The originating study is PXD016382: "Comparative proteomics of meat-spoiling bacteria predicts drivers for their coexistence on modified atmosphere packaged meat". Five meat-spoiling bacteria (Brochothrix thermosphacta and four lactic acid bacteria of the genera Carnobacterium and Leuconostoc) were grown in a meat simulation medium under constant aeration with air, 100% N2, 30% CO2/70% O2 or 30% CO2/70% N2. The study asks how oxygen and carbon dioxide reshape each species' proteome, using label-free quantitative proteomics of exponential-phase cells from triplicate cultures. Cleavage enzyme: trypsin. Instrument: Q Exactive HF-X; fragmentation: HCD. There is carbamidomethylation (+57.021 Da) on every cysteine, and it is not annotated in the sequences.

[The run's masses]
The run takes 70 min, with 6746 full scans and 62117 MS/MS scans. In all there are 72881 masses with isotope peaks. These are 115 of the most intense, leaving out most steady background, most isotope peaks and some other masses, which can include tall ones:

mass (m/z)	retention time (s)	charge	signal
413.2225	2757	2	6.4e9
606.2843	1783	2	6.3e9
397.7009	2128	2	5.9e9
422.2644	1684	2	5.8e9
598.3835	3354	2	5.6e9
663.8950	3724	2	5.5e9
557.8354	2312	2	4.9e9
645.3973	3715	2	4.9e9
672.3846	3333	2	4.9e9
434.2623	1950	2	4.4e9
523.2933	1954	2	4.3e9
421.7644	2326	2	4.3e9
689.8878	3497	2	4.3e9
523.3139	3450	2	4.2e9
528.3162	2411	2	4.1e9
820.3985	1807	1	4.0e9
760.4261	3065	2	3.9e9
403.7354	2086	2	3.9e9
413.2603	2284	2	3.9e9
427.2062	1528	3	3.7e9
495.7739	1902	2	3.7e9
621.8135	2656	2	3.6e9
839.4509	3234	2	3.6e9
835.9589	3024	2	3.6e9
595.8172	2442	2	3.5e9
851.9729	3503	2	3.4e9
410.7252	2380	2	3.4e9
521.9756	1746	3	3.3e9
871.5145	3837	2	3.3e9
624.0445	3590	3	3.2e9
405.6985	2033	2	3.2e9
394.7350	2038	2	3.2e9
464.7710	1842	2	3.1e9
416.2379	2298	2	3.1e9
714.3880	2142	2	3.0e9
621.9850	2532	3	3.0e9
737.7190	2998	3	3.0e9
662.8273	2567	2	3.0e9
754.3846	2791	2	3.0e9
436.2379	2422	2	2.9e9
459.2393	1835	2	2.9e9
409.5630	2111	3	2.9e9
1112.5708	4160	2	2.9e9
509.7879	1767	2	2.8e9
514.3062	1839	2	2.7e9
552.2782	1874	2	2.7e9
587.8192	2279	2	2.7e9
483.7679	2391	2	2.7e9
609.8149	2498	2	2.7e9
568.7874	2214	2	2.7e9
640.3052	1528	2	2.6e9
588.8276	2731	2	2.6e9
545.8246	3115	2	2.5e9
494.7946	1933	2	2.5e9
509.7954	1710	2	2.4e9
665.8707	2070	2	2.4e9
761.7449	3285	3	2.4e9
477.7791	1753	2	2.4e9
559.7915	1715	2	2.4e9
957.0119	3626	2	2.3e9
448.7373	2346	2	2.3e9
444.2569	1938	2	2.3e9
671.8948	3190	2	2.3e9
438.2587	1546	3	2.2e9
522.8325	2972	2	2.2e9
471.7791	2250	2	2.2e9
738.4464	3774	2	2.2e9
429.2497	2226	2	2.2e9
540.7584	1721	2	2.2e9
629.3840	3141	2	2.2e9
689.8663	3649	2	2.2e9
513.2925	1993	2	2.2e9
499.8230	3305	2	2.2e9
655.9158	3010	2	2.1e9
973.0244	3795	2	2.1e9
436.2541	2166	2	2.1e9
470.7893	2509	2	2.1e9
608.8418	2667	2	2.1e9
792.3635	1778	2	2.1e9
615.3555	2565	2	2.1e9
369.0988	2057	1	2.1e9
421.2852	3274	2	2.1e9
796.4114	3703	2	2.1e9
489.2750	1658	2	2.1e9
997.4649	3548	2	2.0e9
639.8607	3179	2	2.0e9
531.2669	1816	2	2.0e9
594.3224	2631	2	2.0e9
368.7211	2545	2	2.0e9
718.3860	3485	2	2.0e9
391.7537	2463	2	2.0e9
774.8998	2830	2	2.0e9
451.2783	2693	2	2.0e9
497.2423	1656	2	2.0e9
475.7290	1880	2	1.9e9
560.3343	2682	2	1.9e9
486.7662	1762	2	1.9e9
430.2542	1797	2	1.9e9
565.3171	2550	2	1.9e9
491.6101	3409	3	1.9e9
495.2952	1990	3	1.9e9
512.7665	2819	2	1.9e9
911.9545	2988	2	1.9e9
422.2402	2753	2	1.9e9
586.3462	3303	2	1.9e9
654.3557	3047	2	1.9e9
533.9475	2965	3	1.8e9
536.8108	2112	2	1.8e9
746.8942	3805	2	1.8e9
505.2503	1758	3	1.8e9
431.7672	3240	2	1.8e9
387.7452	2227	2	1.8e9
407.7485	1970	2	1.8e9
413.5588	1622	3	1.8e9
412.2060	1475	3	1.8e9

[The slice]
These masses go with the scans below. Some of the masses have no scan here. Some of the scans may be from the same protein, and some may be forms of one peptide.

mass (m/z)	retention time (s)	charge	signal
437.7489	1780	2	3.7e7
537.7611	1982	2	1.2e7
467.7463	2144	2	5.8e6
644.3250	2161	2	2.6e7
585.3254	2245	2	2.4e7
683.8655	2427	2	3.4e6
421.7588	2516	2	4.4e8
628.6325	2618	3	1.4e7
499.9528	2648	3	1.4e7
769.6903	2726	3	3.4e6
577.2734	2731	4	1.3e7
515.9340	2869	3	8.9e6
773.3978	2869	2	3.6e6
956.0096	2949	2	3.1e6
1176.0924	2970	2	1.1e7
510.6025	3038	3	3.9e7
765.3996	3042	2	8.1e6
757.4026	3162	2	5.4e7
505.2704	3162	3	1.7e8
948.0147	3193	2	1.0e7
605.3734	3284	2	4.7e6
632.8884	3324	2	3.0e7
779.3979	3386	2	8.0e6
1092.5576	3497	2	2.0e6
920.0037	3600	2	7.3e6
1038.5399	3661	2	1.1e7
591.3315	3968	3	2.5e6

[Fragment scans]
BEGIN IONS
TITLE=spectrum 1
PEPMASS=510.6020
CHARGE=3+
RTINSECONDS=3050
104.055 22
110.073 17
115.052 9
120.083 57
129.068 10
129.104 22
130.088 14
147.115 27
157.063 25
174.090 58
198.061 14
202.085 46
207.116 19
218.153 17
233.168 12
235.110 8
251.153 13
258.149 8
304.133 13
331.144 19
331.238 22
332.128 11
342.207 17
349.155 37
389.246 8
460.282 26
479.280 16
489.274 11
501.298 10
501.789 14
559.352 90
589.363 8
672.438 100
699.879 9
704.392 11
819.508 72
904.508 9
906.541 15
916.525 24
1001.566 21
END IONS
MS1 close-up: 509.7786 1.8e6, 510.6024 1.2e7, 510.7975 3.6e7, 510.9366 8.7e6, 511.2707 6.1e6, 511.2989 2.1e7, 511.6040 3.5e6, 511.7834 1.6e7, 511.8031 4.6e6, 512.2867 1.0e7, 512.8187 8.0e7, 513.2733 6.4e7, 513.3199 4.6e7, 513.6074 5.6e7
Peak assignments: 147.115 -> y1, 389.246 -> y3, 589.363 -> y5, 704.392 -> y6, 904.508 -> y8, 1001.566 -> y9, 699.879 -> y12^2+, 129.104 -> y1-H2O, 130.088 -> y1-NH3, 258.149 -> y2-H2O, 104.055 -> immonium M, 110.073 -> immonium H
Peptide call: MM(ox)LHPSIDSLLEK (good, 90%); M(ox)MLHPSIDSLLEK (speculative, 5%)
The fragments leave the site open.
Probable co-eluting peptide: NSFIVELAK (2+, m/z 510.80): 202.085 -> b2, 218.153 -> y2, 331.238 -> y3, 349.155 -> b3, 460.282 -> y4, 559.352 -> y5, 672.438 -> y6, 819.508 -> y7, 906.541 -> y8

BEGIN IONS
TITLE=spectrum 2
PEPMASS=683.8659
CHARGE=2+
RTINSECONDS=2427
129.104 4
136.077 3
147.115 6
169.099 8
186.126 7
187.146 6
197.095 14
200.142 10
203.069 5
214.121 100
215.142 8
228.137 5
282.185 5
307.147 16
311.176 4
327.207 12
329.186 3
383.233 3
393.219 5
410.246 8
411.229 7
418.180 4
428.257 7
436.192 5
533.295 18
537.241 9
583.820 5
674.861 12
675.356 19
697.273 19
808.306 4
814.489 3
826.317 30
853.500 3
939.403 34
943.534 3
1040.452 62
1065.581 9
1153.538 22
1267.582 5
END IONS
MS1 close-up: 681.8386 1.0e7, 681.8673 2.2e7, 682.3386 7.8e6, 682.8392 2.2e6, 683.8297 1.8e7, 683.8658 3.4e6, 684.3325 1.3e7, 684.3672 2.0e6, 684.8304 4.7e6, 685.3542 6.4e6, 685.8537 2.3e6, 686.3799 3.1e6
Peak assignments: 814.489 -> y7, 943.534 -> y8, 674.861 -> p-H2O^2+, 675.356 -> p-NH3^2+
Peptide call: QGTHEINLLEGR (tentative, 60%); anything else (tentative, 40%)

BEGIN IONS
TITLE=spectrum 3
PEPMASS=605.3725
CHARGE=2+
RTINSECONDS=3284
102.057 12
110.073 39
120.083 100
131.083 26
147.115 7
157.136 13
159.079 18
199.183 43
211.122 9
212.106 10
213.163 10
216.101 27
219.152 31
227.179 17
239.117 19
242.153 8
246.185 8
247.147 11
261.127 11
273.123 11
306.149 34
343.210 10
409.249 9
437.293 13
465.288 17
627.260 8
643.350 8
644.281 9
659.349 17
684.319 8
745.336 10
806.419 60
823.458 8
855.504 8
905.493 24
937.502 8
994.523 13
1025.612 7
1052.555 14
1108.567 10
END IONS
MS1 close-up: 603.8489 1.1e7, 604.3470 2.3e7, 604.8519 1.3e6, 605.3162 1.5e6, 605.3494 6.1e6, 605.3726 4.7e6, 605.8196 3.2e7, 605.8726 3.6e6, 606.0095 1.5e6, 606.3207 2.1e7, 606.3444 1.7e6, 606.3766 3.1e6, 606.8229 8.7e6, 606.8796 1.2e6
Peak assignments: 855.504 -> y7, 1025.612 -> y9, 242.153 -> b3, 157.136 -> a2
Peptide call: LAGLPEDLLIR (tentative, 50%); anything else (tentative, 50%)

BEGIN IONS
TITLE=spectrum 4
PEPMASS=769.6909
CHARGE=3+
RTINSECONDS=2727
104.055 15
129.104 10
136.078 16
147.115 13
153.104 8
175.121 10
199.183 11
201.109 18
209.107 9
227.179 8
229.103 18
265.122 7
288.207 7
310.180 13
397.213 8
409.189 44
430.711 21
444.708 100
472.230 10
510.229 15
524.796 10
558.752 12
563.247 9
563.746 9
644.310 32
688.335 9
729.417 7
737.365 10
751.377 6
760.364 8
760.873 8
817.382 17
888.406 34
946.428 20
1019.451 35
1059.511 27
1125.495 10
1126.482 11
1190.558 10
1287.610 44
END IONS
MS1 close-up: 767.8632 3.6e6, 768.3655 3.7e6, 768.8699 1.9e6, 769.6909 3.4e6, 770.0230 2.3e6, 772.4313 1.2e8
Peak assignments: 147.115 -> y1, 310.180 -> y2, 397.213 -> y3, 688.335 -> y5, 817.382 -> y6, 946.428 -> y7, 1059.511 -> y8, 1190.558 -> y9, 1287.610 -> y10, 644.310 -> y10^2+, 209.107 -> b2, 409.189 -> b7^2+, 888.406 -> b8, 444.708 -> b8^2+, 1019.451 -> b9, 510.229 -> b9^2+, 558.752 -> b10^2+, 129.104 -> y1-H2O, 201.109 -> internal MP-CO, 229.103 -> internal MP, 104.055 -> immonium M, 136.078 -> immonium Y
Peptide call: AHELHDNAMPMLEEYQSYK as its M+1 isotope (firm, 99%)

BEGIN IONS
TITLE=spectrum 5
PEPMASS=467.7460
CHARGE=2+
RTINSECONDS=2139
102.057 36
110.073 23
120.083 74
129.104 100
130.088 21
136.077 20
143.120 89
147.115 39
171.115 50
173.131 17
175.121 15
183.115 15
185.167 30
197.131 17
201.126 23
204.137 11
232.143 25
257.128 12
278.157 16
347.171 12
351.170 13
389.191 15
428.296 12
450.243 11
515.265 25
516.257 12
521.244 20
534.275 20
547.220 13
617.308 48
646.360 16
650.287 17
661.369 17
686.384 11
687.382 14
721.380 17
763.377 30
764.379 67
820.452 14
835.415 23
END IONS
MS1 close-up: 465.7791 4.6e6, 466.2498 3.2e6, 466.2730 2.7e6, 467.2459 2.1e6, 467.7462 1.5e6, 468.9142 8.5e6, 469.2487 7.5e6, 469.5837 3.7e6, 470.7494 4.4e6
Peak assignments: 175.121 -> y1, 232.143 -> y2, 347.171 -> y3, 617.308 -> y6, 764.379 -> y7, 835.415 -> y8, 171.115 -> b2, 143.120 -> a2, 120.083 -> immonium F
Peptide call: VAFGNVN(deam)GR (firm, 98%)

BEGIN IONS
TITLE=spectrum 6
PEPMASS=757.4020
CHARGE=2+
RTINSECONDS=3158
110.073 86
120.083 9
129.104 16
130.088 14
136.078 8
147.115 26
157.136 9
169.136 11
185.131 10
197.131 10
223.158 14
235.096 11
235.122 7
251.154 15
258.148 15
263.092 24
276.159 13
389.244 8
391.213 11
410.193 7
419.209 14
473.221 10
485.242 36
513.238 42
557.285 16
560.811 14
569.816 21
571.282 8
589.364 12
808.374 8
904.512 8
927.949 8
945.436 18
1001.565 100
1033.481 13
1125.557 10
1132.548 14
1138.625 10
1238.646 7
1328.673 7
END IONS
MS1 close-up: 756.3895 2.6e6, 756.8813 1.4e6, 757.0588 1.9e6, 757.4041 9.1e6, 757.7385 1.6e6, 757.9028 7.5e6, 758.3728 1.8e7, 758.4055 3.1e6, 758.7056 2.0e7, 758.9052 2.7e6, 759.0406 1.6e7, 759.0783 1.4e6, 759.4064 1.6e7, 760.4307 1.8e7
Against scan 1, the neutral mass is about 15.99 Da lighter. Shared peaks include scan 1's y1, y3, y5, y8 and y9.
Peak assignments: 147.115 -> y1, 276.159 -> y2, 389.244 -> y3, 589.364 -> y5, 904.512 -> y8, 1001.565 -> y9, 1138.625 -> y10, 569.816 -> y10^2+, 263.092 -> b2, 513.238 -> b4, 1125.557 -> b10, 1238.646 -> b11, 129.104 -> y1-H2O, 130.088 -> y1-NH3, 258.148 -> y2-H2O, 560.811 -> y10-H2O^2+, 235.096 -> a2, 485.242 -> a4, 223.158 -> internal LH-CO, 235.122 -> internal HP, 251.154 -> internal LH, 110.073 -> immonium H
Peptide call: MMLHPSIDSLLEK (firm, 99%)

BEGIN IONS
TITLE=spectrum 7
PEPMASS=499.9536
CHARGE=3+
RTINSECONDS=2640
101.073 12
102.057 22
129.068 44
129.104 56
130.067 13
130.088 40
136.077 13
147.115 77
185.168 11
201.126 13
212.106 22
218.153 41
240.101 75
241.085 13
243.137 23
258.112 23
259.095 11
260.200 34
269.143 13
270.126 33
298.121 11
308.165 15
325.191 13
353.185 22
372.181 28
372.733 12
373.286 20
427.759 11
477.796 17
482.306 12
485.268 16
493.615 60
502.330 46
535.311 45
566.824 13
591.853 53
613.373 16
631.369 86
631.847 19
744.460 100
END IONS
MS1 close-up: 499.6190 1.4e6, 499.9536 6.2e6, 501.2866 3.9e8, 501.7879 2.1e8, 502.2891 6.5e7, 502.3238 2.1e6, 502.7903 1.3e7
Peak assignments: 147.115 -> y1, 218.153 -> y2, 477.796 -> y8^2+, 535.311 -> y9^2+, 591.853 -> y10^2+, 129.104 -> y1-H2O, 130.088 -> y1-NH3, 201.126 -> y2-NH3, 298.121 -> b2-NH3, 566.824 -> b9-H2O^2+, 101.073 -> a1, 493.615 -> p-H2O^3+, 102.057 -> immonium E
Peptide call: QWIDRPLIQEAK as its M+1 isotope (good, 90%)

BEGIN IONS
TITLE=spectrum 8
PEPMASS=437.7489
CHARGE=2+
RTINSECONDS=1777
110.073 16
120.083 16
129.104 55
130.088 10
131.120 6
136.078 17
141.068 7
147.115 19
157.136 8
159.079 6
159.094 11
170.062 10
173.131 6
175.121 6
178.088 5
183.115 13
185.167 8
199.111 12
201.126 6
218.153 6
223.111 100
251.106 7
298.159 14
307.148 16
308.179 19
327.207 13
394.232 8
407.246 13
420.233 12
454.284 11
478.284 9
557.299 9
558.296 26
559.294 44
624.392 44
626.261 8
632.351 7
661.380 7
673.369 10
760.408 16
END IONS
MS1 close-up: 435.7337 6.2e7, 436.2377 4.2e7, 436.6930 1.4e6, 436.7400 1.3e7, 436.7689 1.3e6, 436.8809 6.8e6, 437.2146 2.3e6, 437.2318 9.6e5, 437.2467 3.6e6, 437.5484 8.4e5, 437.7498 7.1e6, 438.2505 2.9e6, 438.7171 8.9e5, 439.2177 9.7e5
Peak assignments: 147.115 -> y1, 218.153 -> y2, 454.284 -> y4, 624.392 -> y6, 394.232 -> y7^2+, 251.106 -> b2, 129.104 -> y1-H2O, 130.088 -> y1-NH3, 201.126 -> y2-NH3, 223.111 -> a2, 308.179 -> internal GIH, 407.246 -> internal GIHV, 110.073 -> immonium H, 136.078 -> immonium Y
Peptide call: SYGIHVAK (firm, 99%)

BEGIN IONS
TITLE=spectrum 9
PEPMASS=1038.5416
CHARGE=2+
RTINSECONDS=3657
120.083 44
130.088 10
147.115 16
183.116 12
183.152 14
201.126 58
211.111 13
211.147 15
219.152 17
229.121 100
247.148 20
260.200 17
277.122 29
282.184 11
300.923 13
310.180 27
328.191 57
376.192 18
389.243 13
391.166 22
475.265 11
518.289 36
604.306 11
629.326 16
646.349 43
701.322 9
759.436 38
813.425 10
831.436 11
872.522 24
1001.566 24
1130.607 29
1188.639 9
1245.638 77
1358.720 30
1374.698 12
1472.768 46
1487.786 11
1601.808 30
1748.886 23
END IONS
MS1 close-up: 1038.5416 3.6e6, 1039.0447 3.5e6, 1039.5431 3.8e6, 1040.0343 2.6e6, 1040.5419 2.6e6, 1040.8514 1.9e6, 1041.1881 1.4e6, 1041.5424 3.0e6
Peak assignments: 147.115 -> y1, 260.200 -> y2, 389.243 -> y3, 518.289 -> y4, 646.349 -> y5, 759.436 -> y6, 872.522 -> y7, 1001.566 -> y8, 1130.607 -> y9, 1245.638 -> y10, 1358.720 -> y11, 1472.768 -> y12, 1601.808 -> y13, 1748.886 -> y14, 229.121 -> b2, 328.191 -> b3, 475.265 -> b4, 604.306 -> b5, 831.436 -> b7, 130.088 -> y1-NH3, 629.326 -> y5-NH3, 211.111 -> b2-H2O, 310.180 -> b3-H2O, 701.322 -> b6-NH3, 813.425 -> b7-H2O, 201.126 -> a2, 219.152 -> internal VF-CO, 247.148 -> internal VF, 277.122 -> internal FE, 376.192 -> internal VFE, 391.166 -> internal FEN, 120.083 -> immonium F
Peptide call: EVVFENLDEELLQEELK (firm, 99%)

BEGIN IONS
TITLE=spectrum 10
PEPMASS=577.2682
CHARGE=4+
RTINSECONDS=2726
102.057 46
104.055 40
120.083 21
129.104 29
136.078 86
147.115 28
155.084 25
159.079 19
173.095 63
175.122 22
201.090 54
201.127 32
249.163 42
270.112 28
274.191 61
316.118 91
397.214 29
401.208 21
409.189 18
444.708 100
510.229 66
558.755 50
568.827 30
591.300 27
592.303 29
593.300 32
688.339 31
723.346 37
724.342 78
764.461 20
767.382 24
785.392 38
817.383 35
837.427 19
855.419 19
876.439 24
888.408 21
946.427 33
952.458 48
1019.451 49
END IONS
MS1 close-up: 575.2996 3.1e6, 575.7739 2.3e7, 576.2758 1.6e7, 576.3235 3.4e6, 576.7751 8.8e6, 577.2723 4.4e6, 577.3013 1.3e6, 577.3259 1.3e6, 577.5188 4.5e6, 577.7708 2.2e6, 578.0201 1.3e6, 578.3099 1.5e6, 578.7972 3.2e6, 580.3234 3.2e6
Peak assignments: 147.115 -> y1, 397.214 -> y3, 688.339 -> y5, 817.383 -> y6, 946.427 -> y7, 409.189 -> b7^2+, 888.408 -> b8, 444.708 -> b8^2+, 1019.451 -> b9, 510.229 -> b9^2+, 558.755 -> b10^2+, 129.104 -> y1-H2O, 102.057 -> immonium E, 104.055 -> immonium M, 136.078 -> immonium Y
Peptide call: AHELHDNAMPMLEEYQSYK (firm, 98%)

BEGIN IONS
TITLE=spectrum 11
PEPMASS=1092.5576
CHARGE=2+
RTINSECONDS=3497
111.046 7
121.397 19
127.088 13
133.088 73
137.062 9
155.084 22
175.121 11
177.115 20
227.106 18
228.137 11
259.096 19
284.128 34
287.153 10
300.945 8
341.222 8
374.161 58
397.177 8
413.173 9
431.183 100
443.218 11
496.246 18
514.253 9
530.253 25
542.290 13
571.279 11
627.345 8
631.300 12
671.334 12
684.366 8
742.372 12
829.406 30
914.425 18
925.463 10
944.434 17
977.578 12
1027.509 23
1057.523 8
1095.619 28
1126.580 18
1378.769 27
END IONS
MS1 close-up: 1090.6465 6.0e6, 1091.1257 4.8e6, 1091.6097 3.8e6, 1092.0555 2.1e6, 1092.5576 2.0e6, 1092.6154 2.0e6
Peak assignments: 374.161 -> y3, 431.183 -> y4, 530.253 -> y5, 631.300 -> y6, 829.406 -> y8, 944.434 -> y9, 1057.523 -> y10, 443.218 -> b4, 542.290 -> b5, 671.334 -> b6, 742.372 -> b7, 914.425 -> b9, 1027.509 -> b10, 1126.580 -> b11, 259.096 -> y2-H2O, 413.173 -> y4-H2O, 127.088 -> internal GP-CO, 155.084 -> internal GP, 227.106 -> internal PE, 284.128 -> internal GPE
Peptide call: ALEEVEAGDLVIDPTTVGPEE as its M+1 isotope (firm, 99%)

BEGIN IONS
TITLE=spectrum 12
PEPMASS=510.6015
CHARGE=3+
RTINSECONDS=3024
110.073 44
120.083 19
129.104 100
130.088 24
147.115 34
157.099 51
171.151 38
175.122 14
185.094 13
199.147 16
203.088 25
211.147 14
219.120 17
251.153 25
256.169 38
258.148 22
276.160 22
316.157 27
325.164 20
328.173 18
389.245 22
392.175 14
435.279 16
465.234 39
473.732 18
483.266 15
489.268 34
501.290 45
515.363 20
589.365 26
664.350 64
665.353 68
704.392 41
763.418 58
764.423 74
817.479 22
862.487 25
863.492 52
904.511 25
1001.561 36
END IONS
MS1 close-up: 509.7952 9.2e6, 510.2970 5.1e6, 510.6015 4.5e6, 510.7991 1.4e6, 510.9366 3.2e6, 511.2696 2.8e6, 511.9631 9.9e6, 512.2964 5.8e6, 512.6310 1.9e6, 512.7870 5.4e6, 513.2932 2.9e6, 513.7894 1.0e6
The same precursor as scan 1 and at about the same time. A modification may sit on another residue here, which would move the fragments between the two sites. Shared peaks include scan 1's y1, y3, y5, y6, y8 and y9.
Peak assignments: 147.115 -> y1, 276.160 -> y2, 389.245 -> y3, 589.365 -> y5, 704.392 -> y6, 817.479 -> y7, 904.511 -> y8, 1001.561 -> y9, 501.290 -> y9^2+, 392.175 -> b3, 129.104 -> y1-H2O, 130.088 -> y1-NH3, 258.148 -> y2-H2O, 328.173 -> b3-CH4SO, 465.234 -> b4-CH4SO, 489.268 -> p-CH4SO^3+, 316.157 -> internal SID, 110.073 -> immonium H
Peptide call: M(ox)MLHPSIDSLLEK (tentative, 55%); MM(ox)LHPSIDSLLEK (tentative, 40%)
The fragments leave the site open.
Probable co-eluting peptide: GVVVNDFLR (2+, m/z 509.80): 157.099 -> b2, 175.122 -> y1, 256.169 -> b3, 435.279 -> y3, 664.350 -> y5, 763.418 -> y6, 862.487 -> y7

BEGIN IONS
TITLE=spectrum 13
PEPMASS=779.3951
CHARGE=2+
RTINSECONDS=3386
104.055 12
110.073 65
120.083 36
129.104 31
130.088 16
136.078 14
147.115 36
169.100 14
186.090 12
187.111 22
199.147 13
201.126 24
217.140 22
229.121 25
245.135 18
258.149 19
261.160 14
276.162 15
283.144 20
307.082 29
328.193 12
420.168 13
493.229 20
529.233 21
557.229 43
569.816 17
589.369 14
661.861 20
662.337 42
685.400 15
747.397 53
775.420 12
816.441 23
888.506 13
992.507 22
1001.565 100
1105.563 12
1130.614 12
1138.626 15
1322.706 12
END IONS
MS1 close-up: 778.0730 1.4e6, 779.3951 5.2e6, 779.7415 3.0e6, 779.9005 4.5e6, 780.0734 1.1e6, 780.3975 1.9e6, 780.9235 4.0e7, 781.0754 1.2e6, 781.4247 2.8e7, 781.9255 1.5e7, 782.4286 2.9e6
Peak assignments: 147.115 -> y1, 276.162 -> y2, 589.369 -> y5, 1001.565 -> y9, 1138.626 -> y10, 569.816 -> y10^2+, 307.082 -> b2, 420.168 -> b3, 557.229 -> b4, 129.104 -> y1-H2O, 130.088 -> y1-NH3, 258.149 -> y2-H2O, 493.229 -> b4-CH4SO, 529.233 -> a4, 747.397 -> p-CH4SO^2+, 104.055 -> immonium M, 110.073 -> immonium H
Peptide call: (fo)-MM(ox)LHPSIDSLLEK (speculative, 25%); (fo)-M(ox)MLHPSIDSLLEK (speculative, 15%); anything else (tentative, 60%)
The fragments leave the site open.

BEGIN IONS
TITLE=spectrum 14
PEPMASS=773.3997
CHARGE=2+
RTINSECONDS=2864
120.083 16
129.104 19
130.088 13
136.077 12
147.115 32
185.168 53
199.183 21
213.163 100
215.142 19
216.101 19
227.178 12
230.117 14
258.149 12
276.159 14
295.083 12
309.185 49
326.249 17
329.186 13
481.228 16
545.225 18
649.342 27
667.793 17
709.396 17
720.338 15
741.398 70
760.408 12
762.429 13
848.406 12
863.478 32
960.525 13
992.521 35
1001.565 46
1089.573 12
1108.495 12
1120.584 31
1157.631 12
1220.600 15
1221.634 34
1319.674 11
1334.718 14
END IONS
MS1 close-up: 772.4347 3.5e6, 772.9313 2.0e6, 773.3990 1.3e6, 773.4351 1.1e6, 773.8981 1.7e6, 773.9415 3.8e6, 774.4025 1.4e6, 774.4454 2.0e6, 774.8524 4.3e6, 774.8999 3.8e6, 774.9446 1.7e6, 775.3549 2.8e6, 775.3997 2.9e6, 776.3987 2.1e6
Relative to scan 6, this peptide measures about 32.00 Da heavier. Recurring here: scan 6's y1, y2 and y9. Shifted by that mass: scan 6's b2 to 295.083, b4 to 545.225.
Peak assignments: 147.115 -> y1, 276.159 -> y2, 1001.565 -> y9, 295.083 -> b2, 545.225 -> b4, 129.104 -> y1-H2O, 130.088 -> y1-NH3, 258.149 -> y2-H2O, 481.228 -> b4-CH4SO, 741.398 -> p-CH4SO^2+
Peptide call: M(ox)M(ox)LHPSIDSLLEK (good, 90%)
Probable co-eluting peptide: VLLTQETIM(ox)QNLK (2+, m/z 773.94): 213.163 -> b2, 326.249 -> b3, 649.342 -> y5, 762.429 -> y6, 863.478 -> y7, 992.521 -> y8, 1120.584 -> y9, 1221.634 -> y10, 1334.718 -> y11

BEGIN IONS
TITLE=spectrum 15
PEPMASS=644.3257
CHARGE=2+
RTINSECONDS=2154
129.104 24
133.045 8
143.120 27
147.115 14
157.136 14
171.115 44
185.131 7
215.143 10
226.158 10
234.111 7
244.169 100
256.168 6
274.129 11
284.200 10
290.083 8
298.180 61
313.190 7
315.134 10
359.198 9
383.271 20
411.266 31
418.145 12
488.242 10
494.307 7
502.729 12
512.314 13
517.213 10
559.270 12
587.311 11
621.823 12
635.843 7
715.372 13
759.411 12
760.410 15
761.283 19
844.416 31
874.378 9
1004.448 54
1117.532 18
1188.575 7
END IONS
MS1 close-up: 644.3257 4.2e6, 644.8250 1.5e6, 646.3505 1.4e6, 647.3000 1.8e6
Peak assignments: 147.115 -> y1, 244.169 -> y2, 359.198 -> y3, 488.242 -> y4, 587.311 -> y5, 715.372 -> y6, 844.416 -> y7, 1004.448 -> y8, 502.729 -> y8^2+, 1117.532 -> y9, 559.270 -> y9^2+, 1188.575 -> y10, 171.115 -> b2, 284.200 -> b3, 129.104 -> y1-H2O, 226.158 -> y2-H2O, 143.120 -> a2, 157.136 -> internal AI-CO, 185.131 -> internal AI, 290.083 -> internal CE, 418.145 -> internal CEQ, 517.213 -> internal CEQV, 133.045 -> immonium C(cam)
Peptide call: VAICEQVEDPK (firm, 99%)

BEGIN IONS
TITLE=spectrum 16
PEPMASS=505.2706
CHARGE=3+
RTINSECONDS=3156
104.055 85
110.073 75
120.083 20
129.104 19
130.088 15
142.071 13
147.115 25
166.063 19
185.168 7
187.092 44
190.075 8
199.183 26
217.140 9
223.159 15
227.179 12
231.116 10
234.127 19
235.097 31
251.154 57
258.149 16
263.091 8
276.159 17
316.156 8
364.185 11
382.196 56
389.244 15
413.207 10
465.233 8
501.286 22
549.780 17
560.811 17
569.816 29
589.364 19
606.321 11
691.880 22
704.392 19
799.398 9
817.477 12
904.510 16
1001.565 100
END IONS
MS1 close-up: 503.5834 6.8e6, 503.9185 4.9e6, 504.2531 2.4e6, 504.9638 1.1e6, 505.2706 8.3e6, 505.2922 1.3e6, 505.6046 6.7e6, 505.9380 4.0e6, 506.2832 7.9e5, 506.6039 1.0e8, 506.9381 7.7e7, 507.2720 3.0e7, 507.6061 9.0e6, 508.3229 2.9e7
Same neutral mass as scan 6, at another charge and at about the same time. Recurring here: scan 6's b2, y1, y2, y3, y5, y8, y9 and y10^2+.
Peak assignments: 147.115 -> y1, 276.159 -> y2, 389.244 -> y3, 589.364 -> y5, 704.392 -> y6, 817.477 -> y7, 904.510 -> y8, 1001.565 -> y9, 501.286 -> y9^2+, 569.816 -> y10^2+, 691.880 -> y12^2+, 263.091 -> b2, 129.104 -> y1-H2O, 130.088 -> y1-NH3, 258.149 -> y2-H2O, 560.811 -> y10-H2O^2+, 235.097 -> a2, 199.183 -> internal LL-CO, 223.159 -> internal LH-CO, 227.179 -> internal LL, 251.154 -> internal LH, 316.156 -> internal SID, 382.196 -> internal MLH, 413.207 -> internal PSID, 104.055 -> immonium M, 110.073 -> immonium H
Peptide call: MMLHPSIDSLLEK (firm, 99%)

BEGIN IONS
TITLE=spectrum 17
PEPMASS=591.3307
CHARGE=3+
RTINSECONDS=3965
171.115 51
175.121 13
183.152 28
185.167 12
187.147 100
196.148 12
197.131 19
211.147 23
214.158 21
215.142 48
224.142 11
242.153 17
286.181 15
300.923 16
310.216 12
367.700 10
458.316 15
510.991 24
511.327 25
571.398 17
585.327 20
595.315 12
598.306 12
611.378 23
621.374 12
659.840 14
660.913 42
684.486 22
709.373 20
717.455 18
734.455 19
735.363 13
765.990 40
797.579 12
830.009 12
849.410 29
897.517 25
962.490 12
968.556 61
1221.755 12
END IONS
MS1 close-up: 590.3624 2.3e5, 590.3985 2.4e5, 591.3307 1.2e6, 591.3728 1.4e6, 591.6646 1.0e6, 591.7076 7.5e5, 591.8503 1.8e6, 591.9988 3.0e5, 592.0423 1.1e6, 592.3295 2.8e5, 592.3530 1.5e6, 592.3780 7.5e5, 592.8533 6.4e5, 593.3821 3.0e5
Peak assignments: 175.121 -> y1, 598.306 -> y4, 735.363 -> y5, 849.410 -> y6, 962.490 -> y7, 595.315 -> y9^2+, 659.840 -> y10^2+, 709.373 -> y11^2+, 242.153 -> b2, 224.142 -> b2-H2O, 214.158 -> a2, 585.327 -> p-H2O^3+
Peptide call: QLIVENLINHFFER (firm, 99%)
Probable co-eluting peptide: TLAYLVDLFK (2+, m/z 591.85): 215.142 -> b2, 286.181 -> b3, 734.455 -> y6, 897.517 -> y7, 968.556 -> y8

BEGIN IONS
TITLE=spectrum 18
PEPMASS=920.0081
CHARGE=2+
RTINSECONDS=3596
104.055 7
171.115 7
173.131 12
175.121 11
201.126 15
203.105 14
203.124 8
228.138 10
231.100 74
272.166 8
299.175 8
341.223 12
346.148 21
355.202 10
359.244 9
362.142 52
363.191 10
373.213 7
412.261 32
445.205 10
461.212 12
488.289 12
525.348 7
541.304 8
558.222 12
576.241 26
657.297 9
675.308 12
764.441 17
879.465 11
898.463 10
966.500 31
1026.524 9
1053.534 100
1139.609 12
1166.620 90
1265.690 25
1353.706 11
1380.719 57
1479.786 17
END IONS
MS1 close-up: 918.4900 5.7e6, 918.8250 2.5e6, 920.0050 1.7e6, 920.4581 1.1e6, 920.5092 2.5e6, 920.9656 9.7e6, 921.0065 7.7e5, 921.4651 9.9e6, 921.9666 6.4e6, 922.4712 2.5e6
Peak assignments: 363.191 -> y3, 898.463 -> y8, 1026.524 -> y9, 1139.609 -> y10, 1353.706 -> y12, 201.126 -> b2, 272.166 -> b3, 373.213 -> b4, 355.202 -> b4-H2O, 173.131 -> a2
Peptide call: TVATIDVLQSFSTISEK (good, 90%)

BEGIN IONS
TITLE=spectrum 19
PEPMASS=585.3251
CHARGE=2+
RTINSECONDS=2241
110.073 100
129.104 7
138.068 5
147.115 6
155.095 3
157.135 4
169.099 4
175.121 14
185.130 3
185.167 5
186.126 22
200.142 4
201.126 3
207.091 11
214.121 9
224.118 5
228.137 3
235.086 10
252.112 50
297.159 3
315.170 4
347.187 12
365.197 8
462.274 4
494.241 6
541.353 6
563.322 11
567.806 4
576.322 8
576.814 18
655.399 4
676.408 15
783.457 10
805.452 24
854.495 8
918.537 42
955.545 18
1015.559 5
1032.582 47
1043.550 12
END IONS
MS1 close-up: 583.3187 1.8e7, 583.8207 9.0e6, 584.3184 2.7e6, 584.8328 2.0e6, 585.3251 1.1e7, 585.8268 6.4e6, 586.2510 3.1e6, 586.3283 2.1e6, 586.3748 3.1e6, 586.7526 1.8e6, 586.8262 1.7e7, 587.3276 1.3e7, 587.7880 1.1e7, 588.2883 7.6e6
Peak assignments: 175.121 -> y1, 462.274 -> y4, 563.322 -> y5, 676.408 -> y6, 805.452 -> y7, 918.537 -> y8, 1032.582 -> y9, 252.112 -> b2, 365.197 -> b3, 494.241 -> b4, 1015.559 -> y9-NH3, 235.086 -> b2-NH3, 347.187 -> b3-H2O, 224.118 -> a2, 576.322 -> p-H2O^2+, 576.814 -> p-NH3^2+, 200.142 -> internal NL-CO, 201.126 -> internal SI, 228.137 -> internal NL, 110.073 -> immonium H
Peptide call: HNLELTSSIR (firm, 99%)

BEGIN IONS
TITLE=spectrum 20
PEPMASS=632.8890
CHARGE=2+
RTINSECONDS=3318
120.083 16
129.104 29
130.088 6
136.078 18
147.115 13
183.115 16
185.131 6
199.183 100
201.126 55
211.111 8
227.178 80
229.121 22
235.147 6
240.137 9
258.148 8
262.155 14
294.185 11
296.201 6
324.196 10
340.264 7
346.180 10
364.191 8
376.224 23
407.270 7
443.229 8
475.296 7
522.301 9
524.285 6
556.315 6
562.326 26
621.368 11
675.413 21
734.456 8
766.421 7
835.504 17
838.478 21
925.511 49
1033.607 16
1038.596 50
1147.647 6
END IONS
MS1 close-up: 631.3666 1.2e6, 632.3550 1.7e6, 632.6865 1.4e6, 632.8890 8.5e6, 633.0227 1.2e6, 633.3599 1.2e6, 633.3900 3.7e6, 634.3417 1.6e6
Peak assignments: 147.115 -> y1, 376.224 -> y3, 475.296 -> y4, 562.326 -> y5, 675.413 -> y6, 838.478 -> y7, 925.511 -> y8, 1038.596 -> y9, 227.178 -> b2, 340.264 -> b3, 129.104 -> y1-H2O, 130.088 -> y1-NH3, 258.148 -> y2-NH3, 199.183 -> a2, 183.115 -> internal LS-H2O, 201.126 -> internal LS, 346.180 -> internal LSY-H2O, 364.191 -> internal LSY, 136.078 -> immonium Y
Peptide call: LLLSYLSVTQK (firm, 99%)

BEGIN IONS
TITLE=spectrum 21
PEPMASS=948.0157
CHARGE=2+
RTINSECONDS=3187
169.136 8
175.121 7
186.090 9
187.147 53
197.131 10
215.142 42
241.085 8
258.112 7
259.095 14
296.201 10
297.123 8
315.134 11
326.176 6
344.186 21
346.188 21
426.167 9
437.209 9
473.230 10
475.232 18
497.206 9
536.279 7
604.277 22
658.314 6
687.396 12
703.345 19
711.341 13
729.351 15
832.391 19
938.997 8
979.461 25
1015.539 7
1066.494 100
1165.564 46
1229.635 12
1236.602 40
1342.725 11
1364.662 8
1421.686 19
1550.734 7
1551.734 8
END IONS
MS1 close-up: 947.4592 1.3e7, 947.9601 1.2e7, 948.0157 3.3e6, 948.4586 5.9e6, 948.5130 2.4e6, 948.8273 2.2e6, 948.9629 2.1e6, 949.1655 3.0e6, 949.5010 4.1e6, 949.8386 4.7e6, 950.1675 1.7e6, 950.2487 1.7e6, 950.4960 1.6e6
Peak assignments: 687.396 -> y6, 1015.539 -> y9, 1229.635 -> y11, 1342.725 -> y12, 258.112 -> b2, 241.085 -> b2-NH3, 437.209 -> b4-NH3, 536.279 -> b5-NH3
Peptide call: QEPVVIDVEQAPQMAIK (good, 90%)
Probable co-eluting peptide: TLEEGQAVSFEVEEGNR (2+, m/z 947.46): 175.121 -> y1, 215.142 -> b2, 344.186 -> b3, 346.188 -> y3, 473.230 -> b4, 475.232 -> y4, 604.277 -> y5, 658.314 -> b6, 703.345 -> y6, 729.351 -> b7, 832.391 -> y7, 979.461 -> y8, 1066.494 -> y9, 1165.564 -> y10, 1236.602 -> y11, 1364.662 -> y12, 1421.686 -> y13, 1550.734 -> y14

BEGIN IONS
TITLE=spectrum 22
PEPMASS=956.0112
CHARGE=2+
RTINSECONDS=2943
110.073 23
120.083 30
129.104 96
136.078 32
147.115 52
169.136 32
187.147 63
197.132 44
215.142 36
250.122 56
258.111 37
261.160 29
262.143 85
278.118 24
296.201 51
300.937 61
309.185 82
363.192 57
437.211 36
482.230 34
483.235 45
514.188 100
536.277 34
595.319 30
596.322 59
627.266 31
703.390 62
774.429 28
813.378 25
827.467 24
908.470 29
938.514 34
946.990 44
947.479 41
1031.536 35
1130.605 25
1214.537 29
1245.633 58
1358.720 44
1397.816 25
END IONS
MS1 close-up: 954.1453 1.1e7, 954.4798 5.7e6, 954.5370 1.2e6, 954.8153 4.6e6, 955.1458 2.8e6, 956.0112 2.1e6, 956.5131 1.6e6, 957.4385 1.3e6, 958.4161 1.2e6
Relative to scan 21, this peptide measures about 15.99 Da heavier. Recurring here: that scan's b2. Moved by the same mass: that scan's y6 to 703.390, y9 to 1031.536, y11 to 1245.633, y12 to 1358.720.
Peak assignments: 147.115 -> y1, 703.390 -> y6, 774.429 -> y7, 1031.536 -> y9, 1130.605 -> y10, 1245.633 -> y11, 1358.720 -> y12, 827.467 -> y15^2+, 258.111 -> b2, 129.104 -> y1-H2O, 437.211 -> b4-NH3, 536.277 -> b5-NH3, 296.201 -> internal PVV
Peptide call: QEPVVIDVEQAPQM(ox)AIK (firm, 99%)

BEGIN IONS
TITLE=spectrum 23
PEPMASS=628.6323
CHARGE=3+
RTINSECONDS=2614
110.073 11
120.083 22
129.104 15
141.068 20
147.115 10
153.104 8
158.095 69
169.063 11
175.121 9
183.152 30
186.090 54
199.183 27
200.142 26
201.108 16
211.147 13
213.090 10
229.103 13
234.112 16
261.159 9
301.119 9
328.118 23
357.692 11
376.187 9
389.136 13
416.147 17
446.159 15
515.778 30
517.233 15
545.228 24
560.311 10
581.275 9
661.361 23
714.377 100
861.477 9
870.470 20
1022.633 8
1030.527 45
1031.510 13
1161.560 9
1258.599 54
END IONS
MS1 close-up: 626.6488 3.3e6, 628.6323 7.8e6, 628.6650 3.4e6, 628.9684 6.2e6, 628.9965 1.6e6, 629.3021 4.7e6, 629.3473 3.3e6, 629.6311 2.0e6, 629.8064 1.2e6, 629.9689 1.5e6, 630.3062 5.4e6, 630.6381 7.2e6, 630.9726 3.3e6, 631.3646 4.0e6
Peak assignments: 175.121 -> y1, 714.377 -> y6, 357.692 -> y6^2+, 870.470 -> y8, 581.275 -> y10^2+, 1258.599 -> y11, 186.090 -> b2, 301.119 -> b3, 416.147 -> b4, 169.063 -> b2-NH3, 158.095 -> a2, 183.152 -> internal PI-CO, 201.108 -> internal PM-CO, 211.147 -> internal PI, 213.090 -> internal DP, 229.103 -> internal PM, 328.118 -> internal DDP, 389.136 -> internal PMC, 446.159 -> internal PMCG, 545.228 -> internal PMCGV, 110.073 -> immonium H
Peptide call: NADDPIPMCGVPYHAAR (firm, 99%)
Probable co-eluting peptide: LISCHLGNGASITAIDGGK (3+, m/z 628.67): 147.115 -> y1, 261.159 -> y3, 376.187 -> y4, 560.311 -> y6, 661.361 -> y7, 861.477 -> y9

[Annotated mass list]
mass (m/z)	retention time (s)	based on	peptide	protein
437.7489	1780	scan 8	SYGIHVAK	mutS
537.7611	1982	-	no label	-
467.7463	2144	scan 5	VAFGNVN(deam)GR	mutS
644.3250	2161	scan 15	VAICEQVEDPK	mutS
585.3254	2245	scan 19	HNLELTSSIR	mutS
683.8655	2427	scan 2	QGTHEINLLEGR (uncertain)	mutS, if the peptide is right
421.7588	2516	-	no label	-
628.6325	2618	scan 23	NADDPIPMCGVPYHAAR	mutS
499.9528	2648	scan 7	QWIDRPLIQEAK as its M+1 isotope	mutS
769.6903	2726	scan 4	AHELHDNAMPMLEEYQSYK as its M+1 isotope	rpoZ
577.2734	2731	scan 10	AHELHDNAMPMLEEYQSYK	rpoZ
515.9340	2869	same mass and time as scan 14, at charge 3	M(ox)M(ox)LHPSIDSLLEK	rpoZ
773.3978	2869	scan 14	M(ox)M(ox)LHPSIDSLLEK	rpoZ
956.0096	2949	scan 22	QEPVVIDVEQAPQM(ox)AIK	mutS
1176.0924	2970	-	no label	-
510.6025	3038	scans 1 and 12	MM(ox)LHPSIDSLLEK (site uncertain)	rpoZ
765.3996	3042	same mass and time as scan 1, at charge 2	MM(ox)LHPSIDSLLEK (site uncertain)	rpoZ
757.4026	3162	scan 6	MMLHPSIDSLLEK	rpoZ
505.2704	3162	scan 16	MMLHPSIDSLLEK	rpoZ
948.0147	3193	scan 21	QEPVVIDVEQAPQMAIK	mutS
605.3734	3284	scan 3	LAGLPEDLLIR (uncertain)	mutS, if the peptide is right
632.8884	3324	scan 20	LLLSYLSVTQK	mutS
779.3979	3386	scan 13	(fo)-MM(ox)LHPSIDSLLEK (only a guess)	rpoZ, if the peptide is right
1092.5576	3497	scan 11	ALEEVEAGDLVIDPTTVGPEE as its M+1 isotope	rpoZ
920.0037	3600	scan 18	TVATIDVLQSFSTISEK	mutS
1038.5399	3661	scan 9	EVVFENLDEELLQEELK	mutS
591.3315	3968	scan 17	QLIVENLINHFFER	mutS

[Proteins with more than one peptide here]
- Scans 1, 4, 6, 10, 11, 12, 14 and 16: 3 peptides of DNA-directed RNA polymerase subunit omega (rpoZ, A0A2R8A1B2). These scans cover residues 1-13, 28-46 and 51-71 of its 71 residues. Scan 13 may belong here too.
- Scans 5, 7, 8, 9, 15, 17, 18, 19, 20, 21, 22 and 23: 11 peptides of DNA mismatch repair protein MutS (mutS, A0A2R8A1J0). These scans cover residues 58-74, 87-97, 175-191, 228-238, 264-273, 299-310, 315-328, 348-356, 542-558, 766-773 and 795-811 of its 872 residues. Scans 2 and 3 may belong here too.